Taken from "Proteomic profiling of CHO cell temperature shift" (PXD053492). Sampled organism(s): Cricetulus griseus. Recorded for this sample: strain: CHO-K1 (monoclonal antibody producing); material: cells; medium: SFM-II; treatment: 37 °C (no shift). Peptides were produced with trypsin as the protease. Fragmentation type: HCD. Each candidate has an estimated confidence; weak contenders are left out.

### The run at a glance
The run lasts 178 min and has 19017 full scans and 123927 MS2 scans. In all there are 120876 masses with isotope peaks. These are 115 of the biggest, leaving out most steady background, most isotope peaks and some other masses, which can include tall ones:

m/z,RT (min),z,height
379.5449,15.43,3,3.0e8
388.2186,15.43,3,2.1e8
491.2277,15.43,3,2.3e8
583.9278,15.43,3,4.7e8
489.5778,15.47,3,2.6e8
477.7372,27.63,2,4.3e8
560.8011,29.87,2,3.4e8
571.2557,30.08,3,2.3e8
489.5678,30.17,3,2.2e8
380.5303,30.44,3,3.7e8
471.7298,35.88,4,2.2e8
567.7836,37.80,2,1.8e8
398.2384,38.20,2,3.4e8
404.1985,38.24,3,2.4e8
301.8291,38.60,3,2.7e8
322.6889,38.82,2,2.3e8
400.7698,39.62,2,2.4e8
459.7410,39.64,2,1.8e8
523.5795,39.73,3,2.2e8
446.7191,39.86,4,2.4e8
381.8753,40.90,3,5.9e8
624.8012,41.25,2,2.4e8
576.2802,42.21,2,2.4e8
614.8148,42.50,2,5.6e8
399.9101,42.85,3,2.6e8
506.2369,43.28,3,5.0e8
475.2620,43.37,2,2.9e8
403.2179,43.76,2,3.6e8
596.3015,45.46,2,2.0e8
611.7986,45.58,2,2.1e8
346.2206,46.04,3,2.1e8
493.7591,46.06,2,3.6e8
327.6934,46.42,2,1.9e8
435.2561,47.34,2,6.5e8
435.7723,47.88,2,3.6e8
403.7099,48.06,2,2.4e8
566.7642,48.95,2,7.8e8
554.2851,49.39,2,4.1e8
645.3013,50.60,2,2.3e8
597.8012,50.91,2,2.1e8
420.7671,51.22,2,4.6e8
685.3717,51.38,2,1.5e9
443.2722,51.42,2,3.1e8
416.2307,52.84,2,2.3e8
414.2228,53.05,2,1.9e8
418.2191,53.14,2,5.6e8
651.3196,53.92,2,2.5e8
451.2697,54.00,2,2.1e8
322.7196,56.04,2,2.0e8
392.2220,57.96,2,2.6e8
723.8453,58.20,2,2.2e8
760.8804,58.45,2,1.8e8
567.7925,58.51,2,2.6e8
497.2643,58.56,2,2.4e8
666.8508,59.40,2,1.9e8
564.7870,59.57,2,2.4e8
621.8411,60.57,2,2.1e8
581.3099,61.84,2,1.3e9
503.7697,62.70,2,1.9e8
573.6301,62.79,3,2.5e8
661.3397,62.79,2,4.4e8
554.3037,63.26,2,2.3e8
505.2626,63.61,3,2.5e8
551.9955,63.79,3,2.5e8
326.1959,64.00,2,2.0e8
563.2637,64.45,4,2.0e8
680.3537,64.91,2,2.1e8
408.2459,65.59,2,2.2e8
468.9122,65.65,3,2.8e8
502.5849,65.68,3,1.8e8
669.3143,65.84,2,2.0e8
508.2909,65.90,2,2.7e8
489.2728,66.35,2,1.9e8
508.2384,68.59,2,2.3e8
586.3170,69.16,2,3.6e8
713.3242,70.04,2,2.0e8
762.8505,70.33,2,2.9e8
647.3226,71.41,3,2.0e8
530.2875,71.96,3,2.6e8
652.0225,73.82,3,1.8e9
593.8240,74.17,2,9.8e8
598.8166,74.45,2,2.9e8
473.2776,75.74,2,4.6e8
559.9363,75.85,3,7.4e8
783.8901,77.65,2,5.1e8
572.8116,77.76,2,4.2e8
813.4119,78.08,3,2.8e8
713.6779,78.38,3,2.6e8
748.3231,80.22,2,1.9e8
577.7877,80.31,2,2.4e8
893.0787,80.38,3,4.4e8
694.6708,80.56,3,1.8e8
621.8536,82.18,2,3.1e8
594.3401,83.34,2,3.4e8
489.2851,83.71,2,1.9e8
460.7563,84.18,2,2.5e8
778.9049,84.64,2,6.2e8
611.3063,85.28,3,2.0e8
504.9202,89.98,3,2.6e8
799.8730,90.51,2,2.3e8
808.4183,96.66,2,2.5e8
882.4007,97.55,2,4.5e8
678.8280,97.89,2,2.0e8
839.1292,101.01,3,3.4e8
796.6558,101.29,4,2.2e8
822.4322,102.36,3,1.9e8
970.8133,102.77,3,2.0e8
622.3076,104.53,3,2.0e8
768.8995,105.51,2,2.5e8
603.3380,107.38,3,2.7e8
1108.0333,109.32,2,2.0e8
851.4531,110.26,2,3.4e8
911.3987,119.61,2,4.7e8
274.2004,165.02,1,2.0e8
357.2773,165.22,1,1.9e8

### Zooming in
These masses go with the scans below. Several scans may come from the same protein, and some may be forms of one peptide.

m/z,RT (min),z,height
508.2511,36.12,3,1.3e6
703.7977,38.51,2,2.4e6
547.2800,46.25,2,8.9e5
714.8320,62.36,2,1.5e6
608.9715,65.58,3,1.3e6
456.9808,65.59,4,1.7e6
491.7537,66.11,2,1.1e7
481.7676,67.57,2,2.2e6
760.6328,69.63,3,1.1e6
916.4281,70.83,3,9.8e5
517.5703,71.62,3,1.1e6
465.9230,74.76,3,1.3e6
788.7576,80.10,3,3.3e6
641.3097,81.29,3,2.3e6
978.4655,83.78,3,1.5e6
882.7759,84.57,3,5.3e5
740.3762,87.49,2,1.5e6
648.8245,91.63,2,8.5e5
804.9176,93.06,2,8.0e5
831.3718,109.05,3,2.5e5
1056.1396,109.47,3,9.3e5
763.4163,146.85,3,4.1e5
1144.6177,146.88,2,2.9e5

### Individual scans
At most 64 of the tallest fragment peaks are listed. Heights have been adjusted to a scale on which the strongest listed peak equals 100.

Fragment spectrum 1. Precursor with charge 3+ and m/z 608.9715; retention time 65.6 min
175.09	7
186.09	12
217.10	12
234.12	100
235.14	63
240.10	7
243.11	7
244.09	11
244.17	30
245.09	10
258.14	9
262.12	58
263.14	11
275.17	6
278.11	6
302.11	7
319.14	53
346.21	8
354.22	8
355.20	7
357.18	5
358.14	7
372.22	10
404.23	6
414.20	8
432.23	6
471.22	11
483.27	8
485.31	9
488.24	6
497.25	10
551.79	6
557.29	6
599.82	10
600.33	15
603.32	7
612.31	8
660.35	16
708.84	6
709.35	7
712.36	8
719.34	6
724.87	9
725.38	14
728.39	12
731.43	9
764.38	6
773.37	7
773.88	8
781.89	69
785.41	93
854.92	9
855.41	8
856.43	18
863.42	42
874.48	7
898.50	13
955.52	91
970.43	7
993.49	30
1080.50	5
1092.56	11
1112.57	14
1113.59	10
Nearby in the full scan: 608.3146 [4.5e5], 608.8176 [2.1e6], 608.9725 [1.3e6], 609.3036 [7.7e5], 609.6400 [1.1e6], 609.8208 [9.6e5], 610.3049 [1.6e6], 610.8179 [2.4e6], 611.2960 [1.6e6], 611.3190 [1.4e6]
Fragment matches: 275.17: y2, 346.21: y3, 483.27: y4, 612.31: y5, 856.43: y7, 993.49: y8, 497.25: y8++, 1092.56: y9, 603.32: y10++, 660.35: y11++, 724.87: y12++, 781.89: y13++, 863.42: y14++, 263.14: b2, 258.14: y2-NH3, 488.24: y8-H2O++, 773.37: y13-NH3++, 854.92: y14-NH3++, 235.14: a2, 357.18: internal ENL, 358.14: internal NEN, 471.22: internal NENL, 725.38: y12++ iso1, 773.88: y13-NH3++ iso1
Possible sequences:
1) VYNENLVHMIEHAQK, 99%
Protein: Pre-mRNA-splicing factor SPF27 (Bcas2, A0A061IM09)
Probably co-isolated: NFGIGQDIQPK (2+, m/z 608.82): 244.17: y2, 262.12: b2, 319.14: b3, 372.22: y3, 485.31: y4, 600.33: y5, 728.39: y6, 785.41: y7, 898.50: y8, 955.52: y9

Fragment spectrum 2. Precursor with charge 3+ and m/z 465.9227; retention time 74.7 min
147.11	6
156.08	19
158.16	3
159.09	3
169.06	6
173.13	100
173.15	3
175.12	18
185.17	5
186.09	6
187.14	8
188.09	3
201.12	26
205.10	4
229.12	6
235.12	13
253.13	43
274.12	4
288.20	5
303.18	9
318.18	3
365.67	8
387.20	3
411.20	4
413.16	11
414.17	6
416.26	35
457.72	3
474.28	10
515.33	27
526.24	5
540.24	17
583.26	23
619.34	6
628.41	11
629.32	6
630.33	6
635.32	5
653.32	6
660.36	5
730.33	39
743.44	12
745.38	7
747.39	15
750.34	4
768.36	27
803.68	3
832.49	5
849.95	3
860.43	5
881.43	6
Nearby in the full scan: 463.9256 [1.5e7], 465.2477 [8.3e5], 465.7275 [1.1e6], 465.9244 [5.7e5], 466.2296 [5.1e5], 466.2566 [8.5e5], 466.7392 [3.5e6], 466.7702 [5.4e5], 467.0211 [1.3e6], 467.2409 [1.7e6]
Fragment matches: 175.12: y1, 303.18: y2, 416.26: y3, 515.33: y4, 628.41: y5, 743.44: y6, 411.20: b4, 540.24: b5, 653.32: b6, 768.36: b7, 881.43: b8, 635.32: b6-H2O, 750.34: b7-H2O
Possible sequences:
1) HSVSELDLVLQR, 99%
Protein: Vesicle transport protein USE1 (I79_005155, G3H4F4)

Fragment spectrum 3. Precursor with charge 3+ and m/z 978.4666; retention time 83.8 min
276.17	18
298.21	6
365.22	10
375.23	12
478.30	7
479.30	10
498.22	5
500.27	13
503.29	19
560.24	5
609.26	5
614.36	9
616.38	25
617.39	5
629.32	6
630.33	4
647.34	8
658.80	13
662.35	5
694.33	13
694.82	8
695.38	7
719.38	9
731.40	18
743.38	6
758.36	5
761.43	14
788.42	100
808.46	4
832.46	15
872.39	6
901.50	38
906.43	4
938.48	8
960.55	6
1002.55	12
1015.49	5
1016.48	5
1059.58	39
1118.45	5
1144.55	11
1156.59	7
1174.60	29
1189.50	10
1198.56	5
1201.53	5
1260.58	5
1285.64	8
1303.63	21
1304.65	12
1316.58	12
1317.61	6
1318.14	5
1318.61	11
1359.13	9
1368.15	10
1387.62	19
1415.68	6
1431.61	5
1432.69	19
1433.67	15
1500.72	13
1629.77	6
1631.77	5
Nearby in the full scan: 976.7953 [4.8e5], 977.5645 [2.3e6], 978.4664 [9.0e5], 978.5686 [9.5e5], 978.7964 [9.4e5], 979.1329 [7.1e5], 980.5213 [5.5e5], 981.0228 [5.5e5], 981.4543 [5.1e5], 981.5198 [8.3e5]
Fragment matches: 276.17: y2, 375.23: y3, 503.29: y4, 616.38: y5, 731.40: y6, 788.42: y7, 901.50: y8, 1002.55: y9, 1059.58: y10, 1174.60: y11, 1303.63: y12, 1432.69: y13, 1260.58: y23++, 298.21: b3, 500.27: b5, 629.32: b6, 758.36: b7, 1015.49: b9, 1144.55: b10, 1316.58: b12, 658.80: b12++, 1387.62: b13, 1500.72: b14, 1629.77: b15, 1156.59: y11-H2O, 1285.64: y12-H2O, 1415.68: y13-NH3, 1359.13: y25-NH3++
Possible sequences:
1) VVVDSEEKEEGDALEEDGTLGDIQVTR selected as M+1, 99%
Protein: tRNA (guanine(27)-N(2))-dimethyltransferase (Trmt1l, A0A9J7G2V4)

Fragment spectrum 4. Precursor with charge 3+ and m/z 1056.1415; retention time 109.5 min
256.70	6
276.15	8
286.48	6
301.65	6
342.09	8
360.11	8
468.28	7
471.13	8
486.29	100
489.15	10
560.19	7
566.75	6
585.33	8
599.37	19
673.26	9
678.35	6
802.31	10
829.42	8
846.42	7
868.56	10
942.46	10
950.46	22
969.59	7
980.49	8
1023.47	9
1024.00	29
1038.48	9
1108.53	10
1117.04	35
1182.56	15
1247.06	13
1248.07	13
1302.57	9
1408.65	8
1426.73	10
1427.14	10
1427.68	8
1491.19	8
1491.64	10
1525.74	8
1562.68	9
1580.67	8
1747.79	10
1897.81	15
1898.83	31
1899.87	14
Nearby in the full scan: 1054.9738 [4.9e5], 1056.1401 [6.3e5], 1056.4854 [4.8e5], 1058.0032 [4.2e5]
Fragment matches: 276.15: y2, 486.29: y4, 599.37: y5, 868.56: y8, 950.46: y17++, 1024.00: y18++, 1117.04: y19++, 1182.56: y20++, 1247.06: y21++, 673.26: b6, 802.31: b7, 468.28: y4-H2O, 1108.53: y19-NH3++, 342.09: internal EDD-H2O, 360.11: internal EDD
Possible sequences:
1) ALEDDEEMWFNEDDDEEGKAVVIPIEK selected as M+1, 90%
Protein: Polynucleotide phosphorylase 1 (H671_1g2803, A0A061IPL2)

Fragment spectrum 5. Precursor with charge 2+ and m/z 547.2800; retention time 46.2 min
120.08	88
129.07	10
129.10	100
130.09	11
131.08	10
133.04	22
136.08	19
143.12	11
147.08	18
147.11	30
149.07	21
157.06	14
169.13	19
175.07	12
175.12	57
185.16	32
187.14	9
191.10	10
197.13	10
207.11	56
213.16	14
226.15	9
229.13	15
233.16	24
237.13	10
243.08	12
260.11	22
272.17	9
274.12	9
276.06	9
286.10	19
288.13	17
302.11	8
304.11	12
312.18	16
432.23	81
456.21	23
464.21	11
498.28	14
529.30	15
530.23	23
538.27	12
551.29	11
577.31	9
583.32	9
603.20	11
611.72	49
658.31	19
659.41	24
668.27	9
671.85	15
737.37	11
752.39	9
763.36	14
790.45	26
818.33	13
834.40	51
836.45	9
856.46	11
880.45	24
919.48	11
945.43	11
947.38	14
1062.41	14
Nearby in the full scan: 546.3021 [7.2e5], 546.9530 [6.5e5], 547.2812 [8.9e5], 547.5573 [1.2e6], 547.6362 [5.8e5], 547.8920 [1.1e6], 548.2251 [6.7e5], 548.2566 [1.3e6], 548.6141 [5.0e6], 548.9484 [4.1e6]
Fragment matches: 147.11: y1, 659.41: y6, 790.45: y7, 919.48: y8, 175.07: b2, 304.11: b3, 129.10: y1-H2O, 130.09: y1-NH3, 529.30: y5-NH3, 157.06: b2-H2O, 286.10: b3-H2O, 530.23: b5-H2O, 147.08: a2, 538.27: precursor-H2O++
Possible sequences:
1) SSEMIINTAK, 90%
Protein: tRNA (guanine(27)-N(2))-dimethyltransferase (Trmt1l, A0A9J7G2V4)
Probably co-isolated: GTFIC[+57.0215]DEC[+57.0215]C[+57.0215]SVHR (3+, m/z 547.56): 175.12: y1, 312.18: y2, 498.28: y4, 658.31: y5, 947.38: y7, 1062.41: y8

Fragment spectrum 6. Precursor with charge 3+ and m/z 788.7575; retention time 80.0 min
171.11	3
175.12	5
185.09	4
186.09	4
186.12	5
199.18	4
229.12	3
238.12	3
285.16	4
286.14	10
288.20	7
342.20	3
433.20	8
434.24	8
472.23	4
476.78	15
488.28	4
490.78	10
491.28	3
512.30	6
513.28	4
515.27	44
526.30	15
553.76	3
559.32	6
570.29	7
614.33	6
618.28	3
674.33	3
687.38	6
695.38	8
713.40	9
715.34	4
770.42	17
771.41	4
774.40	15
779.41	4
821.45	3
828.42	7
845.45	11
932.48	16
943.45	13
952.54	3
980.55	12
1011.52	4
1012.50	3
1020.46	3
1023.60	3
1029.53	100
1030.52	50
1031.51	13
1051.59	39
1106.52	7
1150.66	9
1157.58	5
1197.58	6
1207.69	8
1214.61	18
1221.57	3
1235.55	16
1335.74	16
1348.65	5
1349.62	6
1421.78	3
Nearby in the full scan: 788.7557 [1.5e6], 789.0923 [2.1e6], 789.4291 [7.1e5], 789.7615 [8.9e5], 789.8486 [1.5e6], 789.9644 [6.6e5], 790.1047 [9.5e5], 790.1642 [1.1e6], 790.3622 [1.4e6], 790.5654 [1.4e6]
Fragment matches: 175.12: y1, 288.20: y2, 488.28: y4, 559.32: y5, 687.38: y6, 774.40: y7, 845.45: y8, 932.48: y9, 1029.53: y10, 515.27: y10++, 1157.58: y11, 1214.61: y12, 513.28: b4, 614.33: b5, 713.40: b6, 770.42: b7, 434.24: b8++, 980.55: b9, 490.78: b9++, 1051.59: b10, 526.30: b10++, 1150.66: b11, 1207.69: b12, 1335.74: b13, 828.42: y8-NH3, 1011.52: y10-H2O, 1012.50: y10-NH3, 570.29: y11-H2O++, 1197.58: y12-NH3, 695.38: b6-H2O, 1030.52: b21-NH3++, 1023.60: a10, 171.11: internal AV, 185.09: internal PS, 186.09: internal GQ, 285.16: internal VGQ
Possible sequences:
1) YVIHTVGPIAVGQPSASQAAELR, 99%
Protein: ADP-ribose glycohydrolase MACROD1 isoform X3 (Macrod1, A0A9J7JJY7)

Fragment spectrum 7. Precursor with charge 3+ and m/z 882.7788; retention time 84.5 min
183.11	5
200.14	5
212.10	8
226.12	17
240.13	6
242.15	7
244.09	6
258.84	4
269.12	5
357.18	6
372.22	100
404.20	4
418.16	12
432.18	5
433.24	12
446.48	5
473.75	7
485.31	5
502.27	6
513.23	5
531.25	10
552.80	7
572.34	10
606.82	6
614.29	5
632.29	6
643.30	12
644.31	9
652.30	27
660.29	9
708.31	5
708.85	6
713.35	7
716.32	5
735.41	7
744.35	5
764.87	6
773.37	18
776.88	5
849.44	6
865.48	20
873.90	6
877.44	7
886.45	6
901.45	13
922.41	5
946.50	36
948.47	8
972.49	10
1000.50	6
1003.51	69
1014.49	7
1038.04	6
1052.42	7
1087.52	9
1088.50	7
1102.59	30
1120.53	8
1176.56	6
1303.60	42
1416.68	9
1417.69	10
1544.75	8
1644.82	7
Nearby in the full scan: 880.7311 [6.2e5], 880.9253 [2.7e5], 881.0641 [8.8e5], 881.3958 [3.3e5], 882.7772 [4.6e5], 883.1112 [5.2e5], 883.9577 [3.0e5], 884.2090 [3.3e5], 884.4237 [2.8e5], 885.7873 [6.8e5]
Fragment matches: 372.22: y3, 485.31: y4, 572.34: y5, 735.41: y6, 849.44: y7, 946.50: y8, 473.75: y8++, 1003.51: y9, 502.27: y9++, 1102.59: y10, 418.16: b4, 531.25: b5, 644.31: b6, 901.45: b8, 972.49: b9, 1087.52: b10, 1303.60: b12, 652.30: b12++, 1416.68: b13, 708.85: b13++, 1544.75: b14, 606.82: y11-H2O++, 513.23: b5-H2O, 643.30: b12-H2O++, 212.10: internal PN, 226.12: internal PQ, 242.15: internal IQ, 244.09: internal NE, 269.12: internal GPN, 357.18: internal NEI, 1417.69: b13 iso1
Possible sequences:
1) SSNEILKEADTDIQVGPNYSIPQK, 99%
Protein: tRNA (guanine(27)-N(2))-dimethyltransferase (Trmt1l, A0A9J7G2V4)

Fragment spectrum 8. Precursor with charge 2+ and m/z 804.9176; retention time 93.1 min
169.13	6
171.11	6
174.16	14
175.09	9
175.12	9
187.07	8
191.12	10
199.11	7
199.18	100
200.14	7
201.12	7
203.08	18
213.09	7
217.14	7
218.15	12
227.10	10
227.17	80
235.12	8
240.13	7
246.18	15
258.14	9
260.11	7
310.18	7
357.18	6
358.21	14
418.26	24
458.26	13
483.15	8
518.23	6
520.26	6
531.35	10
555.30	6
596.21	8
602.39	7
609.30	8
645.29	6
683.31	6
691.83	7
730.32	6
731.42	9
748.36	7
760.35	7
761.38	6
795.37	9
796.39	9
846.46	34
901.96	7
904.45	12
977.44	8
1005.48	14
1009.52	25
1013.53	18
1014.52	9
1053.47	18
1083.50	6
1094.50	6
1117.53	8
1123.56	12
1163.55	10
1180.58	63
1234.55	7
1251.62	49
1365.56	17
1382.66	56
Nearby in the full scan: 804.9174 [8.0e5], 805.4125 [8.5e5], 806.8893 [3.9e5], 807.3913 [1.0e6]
Fragment matches: 218.15: y2, 418.26: y4, 531.35: y5, 602.39: y6, 731.42: y7, 846.46: y8, 1009.52: y9, 1123.56: y10, 1180.58: y11, 1251.62: y12, 1382.66: y13, 691.83: y13++, 227.17: b2, 358.21: b3, 200.14: y2-H2O, 201.12: y2-NH3, 1163.55: y11-NH3, 199.18: a2, 175.09: internal MA-CO, 203.08: internal MA, 260.11: internal MAG
Possible sequences:
1) LIMAGNYDEALSIAK, 99%
Protein: Methionine synthase (Mtr, G3HWD4)

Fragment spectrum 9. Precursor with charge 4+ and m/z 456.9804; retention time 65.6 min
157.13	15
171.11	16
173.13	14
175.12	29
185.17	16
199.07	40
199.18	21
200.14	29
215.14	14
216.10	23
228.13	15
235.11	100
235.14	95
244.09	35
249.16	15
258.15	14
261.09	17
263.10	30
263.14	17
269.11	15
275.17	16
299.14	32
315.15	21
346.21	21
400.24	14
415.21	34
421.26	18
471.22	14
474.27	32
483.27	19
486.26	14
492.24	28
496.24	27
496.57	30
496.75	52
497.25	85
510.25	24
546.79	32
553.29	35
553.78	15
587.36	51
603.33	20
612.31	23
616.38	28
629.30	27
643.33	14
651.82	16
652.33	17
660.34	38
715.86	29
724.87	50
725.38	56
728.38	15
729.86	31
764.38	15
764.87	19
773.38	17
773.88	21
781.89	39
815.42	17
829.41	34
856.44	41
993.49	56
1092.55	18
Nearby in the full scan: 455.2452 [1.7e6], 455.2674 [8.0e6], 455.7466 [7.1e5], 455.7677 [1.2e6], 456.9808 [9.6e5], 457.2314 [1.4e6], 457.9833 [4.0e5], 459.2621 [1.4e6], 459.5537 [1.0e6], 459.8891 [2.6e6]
The same neutral mass as scan 1, at another charge and at about the same time. Recurring here: that scan's y7, y8, y8++, y9, y10++, y11++, y12++ and y13++.
Fragment matches: 275.17: y2, 346.21: y3, 483.27: y4, 612.31: y5, 725.38: y6, 856.44: y7, 993.49: y8, 497.25: y8++, 1092.55: y9, 546.79: y9++, 603.33: y10++, 660.34: y11++, 724.87: y12++, 781.89: y13++, 263.14: b2, 258.15: y2-NH3, 651.82: y11-NH3++, 715.86: y12-H2O++, 773.38: y13-NH3++, 235.14: a2, 652.33: y11-NH3++ iso1, 773.88: y13-NH3++ iso1
Possible sequences:
1) VYNENLVHMIEHAQK, 99%
Protein: Pre-mRNA-splicing factor SPF27 (Bcas2, A0A061IM09)

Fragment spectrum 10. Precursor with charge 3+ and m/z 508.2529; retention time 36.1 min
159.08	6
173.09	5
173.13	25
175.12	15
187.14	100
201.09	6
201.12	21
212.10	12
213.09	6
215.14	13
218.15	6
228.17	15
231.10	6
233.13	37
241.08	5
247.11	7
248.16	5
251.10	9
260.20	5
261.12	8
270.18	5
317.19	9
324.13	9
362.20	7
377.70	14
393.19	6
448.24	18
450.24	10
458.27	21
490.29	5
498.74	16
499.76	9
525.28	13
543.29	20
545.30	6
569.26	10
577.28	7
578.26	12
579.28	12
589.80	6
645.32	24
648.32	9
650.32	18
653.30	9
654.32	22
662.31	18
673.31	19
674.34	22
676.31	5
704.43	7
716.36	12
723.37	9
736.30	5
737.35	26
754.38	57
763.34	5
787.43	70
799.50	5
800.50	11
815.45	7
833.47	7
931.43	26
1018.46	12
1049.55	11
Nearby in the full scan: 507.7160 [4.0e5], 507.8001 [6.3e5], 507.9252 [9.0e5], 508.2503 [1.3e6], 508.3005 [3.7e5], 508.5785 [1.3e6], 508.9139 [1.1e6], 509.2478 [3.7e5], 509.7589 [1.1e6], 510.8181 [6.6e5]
Fragment matches: 218.15: y2, 450.24: y4, 579.28: y5, 650.32: y6, 737.35: y7, 228.17: b2, 673.31: b6, 653.30: b12++, 201.12: y2-NH3, 645.32: a6
Possible sequences:
1) VKNSEDLSAETMAK, 90%
Protein: Protein phosphatase methylesterase 1 (Ppme1, A0A9J7JJI7)

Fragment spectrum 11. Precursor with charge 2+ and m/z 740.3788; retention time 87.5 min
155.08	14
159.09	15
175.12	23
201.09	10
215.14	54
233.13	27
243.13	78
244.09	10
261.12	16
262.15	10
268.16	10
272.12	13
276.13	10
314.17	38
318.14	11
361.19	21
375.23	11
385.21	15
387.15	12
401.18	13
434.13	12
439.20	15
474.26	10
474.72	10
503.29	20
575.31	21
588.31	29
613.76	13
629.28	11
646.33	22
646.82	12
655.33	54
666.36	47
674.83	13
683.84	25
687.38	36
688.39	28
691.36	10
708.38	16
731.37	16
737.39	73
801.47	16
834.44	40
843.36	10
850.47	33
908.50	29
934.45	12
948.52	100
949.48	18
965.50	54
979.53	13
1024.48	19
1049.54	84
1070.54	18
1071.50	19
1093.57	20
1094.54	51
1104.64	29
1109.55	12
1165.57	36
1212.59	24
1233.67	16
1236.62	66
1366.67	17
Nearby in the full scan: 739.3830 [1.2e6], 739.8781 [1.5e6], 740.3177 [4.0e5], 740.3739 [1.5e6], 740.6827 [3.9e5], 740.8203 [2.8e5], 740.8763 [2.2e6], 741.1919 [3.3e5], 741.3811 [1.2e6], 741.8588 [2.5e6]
Fragment matches: 175.12: y1, 361.19: y3, 474.26: y4, 588.31: y5, 687.38: y6, 834.44: y7, 1049.54: y9, 1212.59: y10, 655.33: y11++, 1366.67: y12, 683.84: y12++, 268.16: b3, 646.82: y11-NH3++, 674.83: y12-H2O++, 629.28: b6-NH3, 731.37: precursor-H2O++, 318.14: internal GPY
Possible sequences:
1) IGPYTNFVNIGER, 99%
Protein: Methionine synthase (Mtr, G3HWD4)
Probably co-isolated: LEAAEDIAYQLSR (2+, m/z 739.88): 243.13: b2, 262.15: y2, 314.17: b3, 375.23: y3, 385.21: b4, 503.29: y4, 666.36: y5, 737.39: y6, 850.47: y7, 965.50: y8, 1094.54: y9, 1165.57: y10, 1236.62: y11

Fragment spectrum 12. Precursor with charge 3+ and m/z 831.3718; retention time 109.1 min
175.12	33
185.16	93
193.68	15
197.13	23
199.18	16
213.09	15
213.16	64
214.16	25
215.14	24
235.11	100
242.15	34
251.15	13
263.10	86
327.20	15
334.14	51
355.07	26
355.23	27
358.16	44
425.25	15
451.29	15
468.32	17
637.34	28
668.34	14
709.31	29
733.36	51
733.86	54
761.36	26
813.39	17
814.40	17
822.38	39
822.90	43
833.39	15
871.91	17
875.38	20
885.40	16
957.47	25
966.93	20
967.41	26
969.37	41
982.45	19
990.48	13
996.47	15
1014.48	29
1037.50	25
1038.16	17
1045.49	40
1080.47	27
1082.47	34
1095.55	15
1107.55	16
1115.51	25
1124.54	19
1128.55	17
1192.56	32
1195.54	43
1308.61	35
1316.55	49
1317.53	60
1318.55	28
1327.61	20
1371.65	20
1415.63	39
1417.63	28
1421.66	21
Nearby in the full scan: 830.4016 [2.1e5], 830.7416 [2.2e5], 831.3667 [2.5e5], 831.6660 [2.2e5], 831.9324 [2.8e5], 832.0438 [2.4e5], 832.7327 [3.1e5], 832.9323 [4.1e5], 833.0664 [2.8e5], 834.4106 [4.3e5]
Fragment matches: 175.12: y1, 425.25: y3, 637.34: y5, 1316.55: y12, 1415.63: y13, 822.38: y15++, 871.91: y16++, 1014.48: y19++, 1115.51: y21++, 263.10: b2, 334.14: b3, 235.11: a2, 327.20: internal IVGG
Possible sequences:
1) DFAMDGLVN[+0.9840]IVGGC[+57.0215]C[+57.0215]GSTPDHIR, 85%
2) something else, 15%
Protein: Methionine synthase (Mtr, G3HWD4)

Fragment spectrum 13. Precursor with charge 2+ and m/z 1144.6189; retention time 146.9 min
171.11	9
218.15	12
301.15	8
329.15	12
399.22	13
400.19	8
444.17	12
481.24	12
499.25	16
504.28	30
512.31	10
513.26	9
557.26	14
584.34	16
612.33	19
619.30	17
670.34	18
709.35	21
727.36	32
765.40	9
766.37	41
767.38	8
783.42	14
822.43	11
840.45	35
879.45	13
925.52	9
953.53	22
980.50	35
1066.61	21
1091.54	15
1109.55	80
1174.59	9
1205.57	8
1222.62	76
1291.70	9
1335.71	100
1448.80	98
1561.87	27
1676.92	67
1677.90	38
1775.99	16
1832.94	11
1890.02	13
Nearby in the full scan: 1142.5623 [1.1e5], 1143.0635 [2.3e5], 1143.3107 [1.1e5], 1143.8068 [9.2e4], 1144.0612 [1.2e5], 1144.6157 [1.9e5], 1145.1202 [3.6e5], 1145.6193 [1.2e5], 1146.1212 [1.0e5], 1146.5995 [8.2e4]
Fragment matches: 218.15: y2, 504.28: y5, 619.30: y6, 766.37: y7, 879.45: y8, 980.50: y9, 1109.55: y10, 1222.62: y11, 1335.71: y12, 1448.80: y13, 1561.87: y14, 1676.92: y15, 1775.99: y16, 1890.02: y18, 171.11: b2, 399.22: b4, 513.26: b6, 612.33: b7, 727.36: b8, 840.45: b9, 953.53: b10, 1066.61: b11, 1091.54: y10-H2O, 709.35: b8-H2O, 822.43: b9-H2O, 329.15: internal DGGV
Possible sequences:
1) GLLDGGVDILLIETIFDTANAK, 99%
Protein: Methionine synthase (Mtr, G3HWD4)

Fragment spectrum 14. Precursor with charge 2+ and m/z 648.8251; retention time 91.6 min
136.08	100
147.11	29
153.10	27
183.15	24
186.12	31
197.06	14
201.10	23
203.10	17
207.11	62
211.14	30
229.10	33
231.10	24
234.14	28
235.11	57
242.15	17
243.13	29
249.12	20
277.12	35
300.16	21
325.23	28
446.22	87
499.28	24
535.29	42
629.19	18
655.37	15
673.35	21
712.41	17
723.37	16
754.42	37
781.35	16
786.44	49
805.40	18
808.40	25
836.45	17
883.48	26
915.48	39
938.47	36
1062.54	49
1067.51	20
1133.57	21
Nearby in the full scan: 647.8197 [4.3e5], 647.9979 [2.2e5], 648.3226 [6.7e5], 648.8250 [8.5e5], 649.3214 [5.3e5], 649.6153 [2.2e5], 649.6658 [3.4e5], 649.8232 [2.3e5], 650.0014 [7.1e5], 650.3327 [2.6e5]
Fragment matches: 147.11: y1, 234.14: y2, 446.22: y4, 673.35: y6, 786.44: y7, 915.48: y8, 1062.54: y9, 1133.57: y10, 235.11: b2, 207.11: a2, 183.15: internal LP-CO, 211.14: internal LP, 243.13: internal EL, 249.12: internal FE-CO, 277.12: internal FE, 136.08: immonium Y
Possible sequences:
1) YAFELNLPDSK, 99%
Protein: Lysosome-associated membrane glycoprotein 2 (LAMP2, P49130)

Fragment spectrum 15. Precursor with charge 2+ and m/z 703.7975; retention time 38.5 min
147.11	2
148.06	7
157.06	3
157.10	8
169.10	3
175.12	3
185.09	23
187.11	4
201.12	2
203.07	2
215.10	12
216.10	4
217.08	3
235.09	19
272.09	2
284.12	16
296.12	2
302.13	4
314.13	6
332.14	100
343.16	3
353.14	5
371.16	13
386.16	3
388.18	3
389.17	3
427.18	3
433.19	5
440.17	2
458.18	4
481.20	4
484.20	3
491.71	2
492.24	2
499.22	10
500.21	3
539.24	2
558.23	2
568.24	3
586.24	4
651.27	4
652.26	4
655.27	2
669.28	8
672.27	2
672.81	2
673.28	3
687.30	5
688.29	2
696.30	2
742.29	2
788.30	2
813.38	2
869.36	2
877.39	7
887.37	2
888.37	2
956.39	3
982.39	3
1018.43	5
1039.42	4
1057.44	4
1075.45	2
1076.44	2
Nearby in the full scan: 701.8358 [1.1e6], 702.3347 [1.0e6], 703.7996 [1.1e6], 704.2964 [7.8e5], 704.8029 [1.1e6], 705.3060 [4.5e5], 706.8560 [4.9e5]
Fragment matches: 148.06: y1, 235.09: y2, 332.14: y3, 433.19: y4, 1018.43: y10, 215.10: b2, 302.13: b3, 389.17: b4, 887.37: b9, 1075.45: b11, 217.08: y2-H2O, 314.13: y3-H2O, 284.12: b3-H2O, 371.16: b4-H2O, 869.36: b9-H2O, 956.39: b10-H2O, 1057.44: b11-H2O, 187.11: a2, 157.10: internal SP-CO, 169.10: internal PA, 185.09: internal SP, 203.07: internal DS, 216.10: internal SQ, 343.16: internal SSPA, 499.22: internal PADSQ, 586.24: internal PADSQS
Possible sequences:
1) VDSSPADSQSTPSE, 99%
Protein: TIP41-like protein (Tiprl, A0A3L7HK70)

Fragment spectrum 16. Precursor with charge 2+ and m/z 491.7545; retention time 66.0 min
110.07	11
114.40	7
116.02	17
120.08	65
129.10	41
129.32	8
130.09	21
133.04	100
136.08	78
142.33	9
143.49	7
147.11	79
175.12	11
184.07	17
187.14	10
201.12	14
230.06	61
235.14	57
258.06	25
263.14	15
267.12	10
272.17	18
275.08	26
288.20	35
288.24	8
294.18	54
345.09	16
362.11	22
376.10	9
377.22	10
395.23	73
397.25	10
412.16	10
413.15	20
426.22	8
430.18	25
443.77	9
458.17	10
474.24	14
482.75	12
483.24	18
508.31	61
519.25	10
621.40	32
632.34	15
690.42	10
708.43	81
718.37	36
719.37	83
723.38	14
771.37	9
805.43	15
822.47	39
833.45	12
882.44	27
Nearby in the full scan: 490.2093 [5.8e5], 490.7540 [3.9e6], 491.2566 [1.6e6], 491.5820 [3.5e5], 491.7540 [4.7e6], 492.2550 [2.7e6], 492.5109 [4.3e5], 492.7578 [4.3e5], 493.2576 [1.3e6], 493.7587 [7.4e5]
Fragment matches: 147.11: y1, 294.18: y2, 395.23: y3, 508.31: y4, 621.40: y5, 708.43: y6, 822.47: y7, 275.08: b2, 362.11: b3, 129.10: y1-H2O, 130.09: y1-NH3, 377.22: y3-H2O, 690.42: y6-H2O, 258.06: b2-NH3, 345.09: b3-NH3, 458.17: b4-NH3, 133.04: a1, 482.75: precursor-H2O++, 483.24: precursor-NH3++, 201.12: internal SL, 120.08: immonium F
Possible sequences:
1) C[+57.0215]NSLLTFK, 99%
Protein: Lysosome-associated membrane glycoprotein 2 (LAMP2, P49130)

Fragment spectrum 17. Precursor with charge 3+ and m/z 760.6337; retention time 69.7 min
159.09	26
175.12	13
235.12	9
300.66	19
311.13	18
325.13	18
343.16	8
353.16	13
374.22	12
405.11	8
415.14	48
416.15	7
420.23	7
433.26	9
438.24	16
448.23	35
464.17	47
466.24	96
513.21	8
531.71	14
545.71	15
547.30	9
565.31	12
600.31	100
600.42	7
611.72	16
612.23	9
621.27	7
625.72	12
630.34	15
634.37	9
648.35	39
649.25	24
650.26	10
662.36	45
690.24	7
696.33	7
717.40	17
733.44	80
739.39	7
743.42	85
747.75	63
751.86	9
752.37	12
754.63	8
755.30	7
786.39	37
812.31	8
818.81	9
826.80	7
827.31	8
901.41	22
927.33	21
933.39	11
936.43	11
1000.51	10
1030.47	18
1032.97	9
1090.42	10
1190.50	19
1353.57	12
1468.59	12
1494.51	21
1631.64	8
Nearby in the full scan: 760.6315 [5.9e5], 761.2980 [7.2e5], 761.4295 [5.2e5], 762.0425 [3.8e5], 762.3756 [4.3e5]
Fragment matches: 175.12: y1, 374.22: y3, 600.31: y5, 300.66: y5++, 786.39: y6, 901.41: y7, 1030.47: y8, 1190.50: y9, 1353.57: y10, 1468.59: y11, 1631.64: y12, 933.39: y14++, 415.14: b3, 649.25: b5, 325.13: b5++, 812.31: b6, 927.33: b7, 464.17: b7++, 1090.42: b8, 545.71: b8++, 625.72: b9++, 690.24: b10++, 1494.51: b11, 747.75: b11++, 754.63: precursor-H2O+++, 235.12: internal PH, 405.11: internal C[+57.0215]ED, 513.21: internal DPHY, 159.09: immonium W
Possible sequences:
1) C[+39.9949]RDPHYDYC[+57.0215]EDWPEAQR, 70%
2) something else, 30%
Protein: MPN domain-containing protein (A0A8C2MY42), if the peptide is right

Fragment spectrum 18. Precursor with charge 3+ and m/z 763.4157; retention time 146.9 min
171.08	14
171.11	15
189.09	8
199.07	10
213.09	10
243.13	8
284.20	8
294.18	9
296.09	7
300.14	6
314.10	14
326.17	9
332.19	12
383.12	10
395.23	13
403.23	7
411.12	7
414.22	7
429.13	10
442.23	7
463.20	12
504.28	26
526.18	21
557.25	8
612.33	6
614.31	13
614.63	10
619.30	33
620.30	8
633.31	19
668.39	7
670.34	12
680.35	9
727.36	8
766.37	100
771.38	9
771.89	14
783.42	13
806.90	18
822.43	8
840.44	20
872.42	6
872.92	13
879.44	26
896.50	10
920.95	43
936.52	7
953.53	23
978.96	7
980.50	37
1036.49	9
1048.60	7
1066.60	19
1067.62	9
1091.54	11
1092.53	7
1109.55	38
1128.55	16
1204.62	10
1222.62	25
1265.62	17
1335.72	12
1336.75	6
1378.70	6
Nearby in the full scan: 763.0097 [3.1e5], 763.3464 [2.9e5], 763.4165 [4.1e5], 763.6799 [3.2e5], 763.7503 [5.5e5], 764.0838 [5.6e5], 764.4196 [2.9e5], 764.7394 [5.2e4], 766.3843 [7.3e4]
The same neutral mass as scan 13, in a different charge state and at about the same time. The peaks in common include scan 13's y5, y6, y7, y8, y9, y10, y11 and y12.
Fragment matches: 332.19: y3, 403.23: y4, 504.28: y5, 619.30: y6, 766.37: y7, 879.44: y8, 980.50: y9, 1109.55: y10, 1222.62: y11, 1335.72: y12, 171.11: b2, 284.20: b3, 612.33: b7, 727.36: b8, 840.44: b9, 953.53: b10, 1066.60: b11, 1091.54: y10-H2O, 1092.53: y10-NH3, 1204.62: y11-H2O, 822.43: b9-H2O, 1048.60: b11-H2O, 243.13: internal IE
Possible sequences:
1) GLLDGGVDILLIETIFDTANAK, 99%
Protein: Methionine synthase (Mtr, G3HWD4)
Probably co-isolated: ESDDPMAYIHFTAEGEVTFK (3+, m/z 763.01): 294.18: y2, 395.23: y3, 1128.55: y10, 1265.62: y11, 1378.70: y12

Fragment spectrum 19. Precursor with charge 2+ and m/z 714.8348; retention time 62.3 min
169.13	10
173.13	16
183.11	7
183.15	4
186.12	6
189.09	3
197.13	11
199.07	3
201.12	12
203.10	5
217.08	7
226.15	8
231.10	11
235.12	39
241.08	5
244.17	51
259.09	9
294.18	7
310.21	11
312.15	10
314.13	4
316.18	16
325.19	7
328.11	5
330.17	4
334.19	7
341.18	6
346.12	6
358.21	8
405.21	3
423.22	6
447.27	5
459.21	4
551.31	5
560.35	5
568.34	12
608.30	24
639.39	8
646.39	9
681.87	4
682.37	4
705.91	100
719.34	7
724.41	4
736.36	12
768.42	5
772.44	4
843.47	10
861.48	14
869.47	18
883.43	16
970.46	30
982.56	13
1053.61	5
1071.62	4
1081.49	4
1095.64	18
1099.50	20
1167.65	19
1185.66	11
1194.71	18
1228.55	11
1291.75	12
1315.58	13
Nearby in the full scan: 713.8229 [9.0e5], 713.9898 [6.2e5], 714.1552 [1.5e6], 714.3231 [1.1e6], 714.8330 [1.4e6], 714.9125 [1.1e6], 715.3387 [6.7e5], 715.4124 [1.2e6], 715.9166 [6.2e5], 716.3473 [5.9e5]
Fragment matches: 294.18: y2, 423.22: y3, 608.30: y5, 736.36: y6, 883.43: y7, 970.46: y8, 1099.50: y9, 1228.55: y10, 1315.58: y11, 201.12: b2, 330.17: b3, 459.21: b4, 405.21: y3-H2O, 719.34: y6-NH3, 1081.49: y9-H2O, 183.11: b2-H2O, 312.15: b3-H2O, 173.13: a2, 328.11: internal SEE-H2O, 346.12: internal SEE
Possible sequences:
1) LSEESFQGQEFK, 99%
Protein: Methionine synthase (Mtr, G3HWD4)

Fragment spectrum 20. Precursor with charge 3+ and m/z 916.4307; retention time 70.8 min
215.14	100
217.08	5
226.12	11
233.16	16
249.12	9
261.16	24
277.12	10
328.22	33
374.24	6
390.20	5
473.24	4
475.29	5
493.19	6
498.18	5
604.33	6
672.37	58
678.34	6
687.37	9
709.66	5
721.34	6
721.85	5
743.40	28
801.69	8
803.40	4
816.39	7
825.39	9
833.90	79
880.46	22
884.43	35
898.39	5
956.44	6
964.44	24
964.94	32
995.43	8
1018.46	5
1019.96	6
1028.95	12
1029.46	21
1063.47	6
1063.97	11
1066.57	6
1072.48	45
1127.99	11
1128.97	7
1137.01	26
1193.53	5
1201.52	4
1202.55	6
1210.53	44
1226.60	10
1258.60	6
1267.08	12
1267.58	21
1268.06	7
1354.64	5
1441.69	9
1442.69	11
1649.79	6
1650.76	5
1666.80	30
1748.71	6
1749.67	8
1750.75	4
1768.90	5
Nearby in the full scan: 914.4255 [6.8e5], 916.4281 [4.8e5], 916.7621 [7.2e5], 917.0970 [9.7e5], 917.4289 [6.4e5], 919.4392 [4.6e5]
Fragment matches: 261.16: y2, 374.24: y3, 672.37: y6, 743.40: y7, 880.46: y8, 1066.57: y10, 1226.60: y11, 1354.64: y12, 1441.69: y13, 721.34: y13++, 1666.80: y15, 833.90: y15++, 884.43: y16++, 964.44: y17++, 1028.95: y18++, 1072.48: y19++, 1137.01: y20++, 1210.53: y21++, 1267.08: y22++, 215.14: b2, 328.22: b3, 475.29: b4, 604.33: b5, 1649.79: y15-NH3, 825.39: y15-NH3++, 1019.96: y18-H2O++, 1063.97: y19-NH3++, 1127.99: y20-H2O++, 1201.52: y21-H2O++, 1063.47: b9-H2O, 1750.75: b15-H2O, 1029.46: b18-H2O++, 217.08: internal ES, 226.12: internal PQ, 249.12: internal FE-CO, 277.12: internal FE, 390.20: internal IFE, 493.19: internal FESE, 964.94: y17++ iso1, 1267.58: y22++ iso1, 1442.69: y13 iso1
Possible sequences:
1) TLIFESEC[+57.0215]TPQSQC[+57.0215]SVHAPSNLNK, 99%
Protein: tRNA (guanine(27)-N(2))-dimethyltransferase (Trmt1l, A0A9J7G2V4)

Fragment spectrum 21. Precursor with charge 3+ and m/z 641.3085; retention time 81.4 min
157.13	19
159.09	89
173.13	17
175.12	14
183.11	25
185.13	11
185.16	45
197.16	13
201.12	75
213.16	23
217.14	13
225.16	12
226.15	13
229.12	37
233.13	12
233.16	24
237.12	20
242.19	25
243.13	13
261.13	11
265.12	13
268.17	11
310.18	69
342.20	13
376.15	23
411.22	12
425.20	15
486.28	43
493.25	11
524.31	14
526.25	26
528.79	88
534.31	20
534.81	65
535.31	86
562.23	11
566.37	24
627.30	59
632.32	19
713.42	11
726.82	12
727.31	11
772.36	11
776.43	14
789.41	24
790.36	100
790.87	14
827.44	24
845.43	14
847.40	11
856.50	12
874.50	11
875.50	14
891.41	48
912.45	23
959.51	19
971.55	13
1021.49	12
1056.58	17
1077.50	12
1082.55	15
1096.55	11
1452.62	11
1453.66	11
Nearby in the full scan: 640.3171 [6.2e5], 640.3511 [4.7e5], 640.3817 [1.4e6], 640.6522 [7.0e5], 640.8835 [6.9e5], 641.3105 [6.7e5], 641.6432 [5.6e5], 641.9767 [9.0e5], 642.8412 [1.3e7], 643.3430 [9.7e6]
Fragment matches: 310.18: y2, 425.20: y3, 526.25: y4, 627.30: y5, 790.36: y6, 891.41: y7, 1077.50: y8, 1452.62: y11, 726.82: y11++, 790.87: y12++, 847.40: y13++, 229.12: b2, 342.20: b3, 845.43: b7, 772.36: y6-H2O, 827.44: b7-H2O, 201.12: a2, 376.15: internal PYD, 562.23: internal PYDW, 159.09: immonium W
Possible sequences:
1) EVLKPYDWTYTTDYK, 99%
Protein: TIP41-like protein (Tiprl, A0A3L7HK70)

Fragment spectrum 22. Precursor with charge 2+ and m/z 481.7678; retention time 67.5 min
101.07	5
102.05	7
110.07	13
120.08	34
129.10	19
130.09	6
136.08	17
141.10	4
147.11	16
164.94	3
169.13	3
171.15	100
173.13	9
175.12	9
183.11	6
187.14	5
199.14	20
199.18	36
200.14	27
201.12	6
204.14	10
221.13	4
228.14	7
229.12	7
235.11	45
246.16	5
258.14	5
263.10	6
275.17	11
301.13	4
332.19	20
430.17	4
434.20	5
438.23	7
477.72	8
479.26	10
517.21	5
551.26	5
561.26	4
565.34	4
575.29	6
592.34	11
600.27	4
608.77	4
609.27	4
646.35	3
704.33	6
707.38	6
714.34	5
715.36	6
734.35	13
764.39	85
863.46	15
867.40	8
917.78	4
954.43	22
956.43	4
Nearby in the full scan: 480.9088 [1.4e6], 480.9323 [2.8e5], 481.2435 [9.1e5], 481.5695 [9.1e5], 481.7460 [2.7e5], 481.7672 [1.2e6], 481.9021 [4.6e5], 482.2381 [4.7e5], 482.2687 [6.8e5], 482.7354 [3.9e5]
Fragment matches: 147.11: y1, 204.14: y2, 275.17: y3, 332.19: y4, 479.26: y5, 592.34: y6, 707.38: y7, 764.39: y8, 863.46: y9, 199.14: b2, 129.10: y1-H2O, 130.09: y1-NH3, 258.14: y3-NH3, 171.15: a2, 201.12: internal DL-CO, 229.12: internal DL, 120.08: immonium F
Possible sequences:
1) VVGDLFGAGK, 99%
Protein: Methionine synthase (Mtr, G3HWD4)
Probably co-isolated: LLDFSYEHYQK (3+, m/z 481.57): 438.23: y3, 575.29: y4, 867.40: y6, 954.43: y7

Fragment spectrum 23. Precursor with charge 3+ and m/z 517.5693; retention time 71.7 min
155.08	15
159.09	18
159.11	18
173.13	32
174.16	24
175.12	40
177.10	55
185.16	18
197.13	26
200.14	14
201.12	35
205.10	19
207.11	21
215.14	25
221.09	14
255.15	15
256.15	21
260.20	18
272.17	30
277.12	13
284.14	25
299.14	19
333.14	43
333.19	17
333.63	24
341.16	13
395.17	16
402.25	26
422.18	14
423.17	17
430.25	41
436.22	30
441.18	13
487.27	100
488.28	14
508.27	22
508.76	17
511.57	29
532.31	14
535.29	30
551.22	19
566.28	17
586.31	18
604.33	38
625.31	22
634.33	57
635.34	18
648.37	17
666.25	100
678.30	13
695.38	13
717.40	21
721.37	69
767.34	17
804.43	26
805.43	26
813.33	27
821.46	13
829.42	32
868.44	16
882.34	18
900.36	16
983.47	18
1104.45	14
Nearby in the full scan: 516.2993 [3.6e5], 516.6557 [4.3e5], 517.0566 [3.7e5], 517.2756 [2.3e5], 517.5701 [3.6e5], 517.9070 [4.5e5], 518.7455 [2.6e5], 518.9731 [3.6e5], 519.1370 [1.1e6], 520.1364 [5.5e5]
Fragment matches: 333.19: y2, 430.25: y3, 487.27: y4, 634.33: y5, 721.37: y6, 868.44: y7, 983.47: y8, 207.11: y3-NH3++, 422.18: b4-H2O, 423.17: b4-NH3, 551.22: b5-NH3, 666.25: b6-NH3, 333.14: b6-H2O++, 333.63: b6-NH3++, 813.33: b7-NH3, 900.36: b8-NH3, 1104.45: b10-NH3, 511.57: precursor-H2O+++, 155.08: internal GP, 177.10: internal FG-CO, 205.10: internal FG, 256.15: internal PW-CO, 284.14: internal PW, 341.16: internal GPW, 159.09: immonium W
Possible sequences:
1) QSSHQDFSFGPWK, 99%
Protein: TIP41-like protein (Tiprl, A0A3L7HK70)

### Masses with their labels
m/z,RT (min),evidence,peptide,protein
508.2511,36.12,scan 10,VKNSEDLSAETMAK,Ppme1
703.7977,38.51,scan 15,VDSSPADSQSTPSE,Tiprl
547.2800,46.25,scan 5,SSEMIINTAK,Trmt1l
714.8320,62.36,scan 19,LSEESFQGQEFK,Mtr
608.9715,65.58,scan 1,VYNENLVHMIEHAQK,Bcas2
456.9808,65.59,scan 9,VYNENLVHMIEHAQK,Bcas2
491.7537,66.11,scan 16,C[+57.0215]NSLLTFK,LAMP2
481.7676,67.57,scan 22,VVGDLFGAGK,Mtr
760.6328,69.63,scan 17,C[+39.9949]RDPHYDYC[+57.0215]EDWPEAQR (uncertain),"MPN domain-containing protein (A0A8C2MY42), if the peptide is right"
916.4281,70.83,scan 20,TLIFESEC[+57.0215]TPQSQC[+57.0215]SVHAPSNLNK,Trmt1l
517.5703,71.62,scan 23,QSSHQDFSFGPWK,Tiprl
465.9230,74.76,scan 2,HSVSELDLVLQR,Vesicle transport protein USE1 (G3H4F4)
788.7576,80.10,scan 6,YVIHTVGPIAVGQPSASQAAELR,Macrod1
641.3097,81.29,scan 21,EVLKPYDWTYTTDYK,Tiprl
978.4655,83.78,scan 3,VVVDSEEKEEGDALEEDGTLGDIQVTR selected as M+1,Trmt1l
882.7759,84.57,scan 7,SSNEILKEADTDIQVGPNYSIPQK,Trmt1l
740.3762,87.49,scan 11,IGPYTNFVNIGER,Mtr
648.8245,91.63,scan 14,YAFELNLPDSK,LAMP2
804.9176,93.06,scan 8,LIMAGNYDEALSIAK,Mtr
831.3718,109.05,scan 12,DFAMDGLVN[+0.9840]IVGGC[+57.0215]C[+57.0215]GSTPDHIR,Mtr
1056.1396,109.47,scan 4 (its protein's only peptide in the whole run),ALEDDEEMWFNEDDDEEGKAVVIPIEK selected as M+1,Polynucleotide phosphorylase 1 (A0A061IPL2) (rests on one peptide)
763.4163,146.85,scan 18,GLLDGGVDILLIETIFDTANAK,Mtr
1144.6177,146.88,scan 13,GLLDGGVDILLIETIFDTANAK,Mtr

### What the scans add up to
- Scans 3, 5, 7 and 20: 4 peptides of tRNA (guanine(27)-N(2))-dimethyltransferase (Trmt1l, A0A9J7G2V4). These scans cover residues 227-250, 330-356, 563-586 and 613-622 of its 734 residues.
- Scans 8, 11, 12, 13, 18, 19 and 22: 6 peptides of Methionine synthase (Mtr, G3HWD4). These scans cover residues 33-44, 169-190, 298-320, 353-365, 377-391 and 706-715 of its 1253 residues.
- Scans 14 and 16: 2 peptides of Lysosome-associated membrane glycoprotein 2 (LAMP2, P49130). These scans cover residues 27-37 and 153-160 of its 410 residues.
- Scans 15, 21 and 23: 3 peptides of TIP41-like protein (Tiprl, A0A3L7HK70). These scans cover residues 7-19, 103-117 and 258-271 of its 271 residues.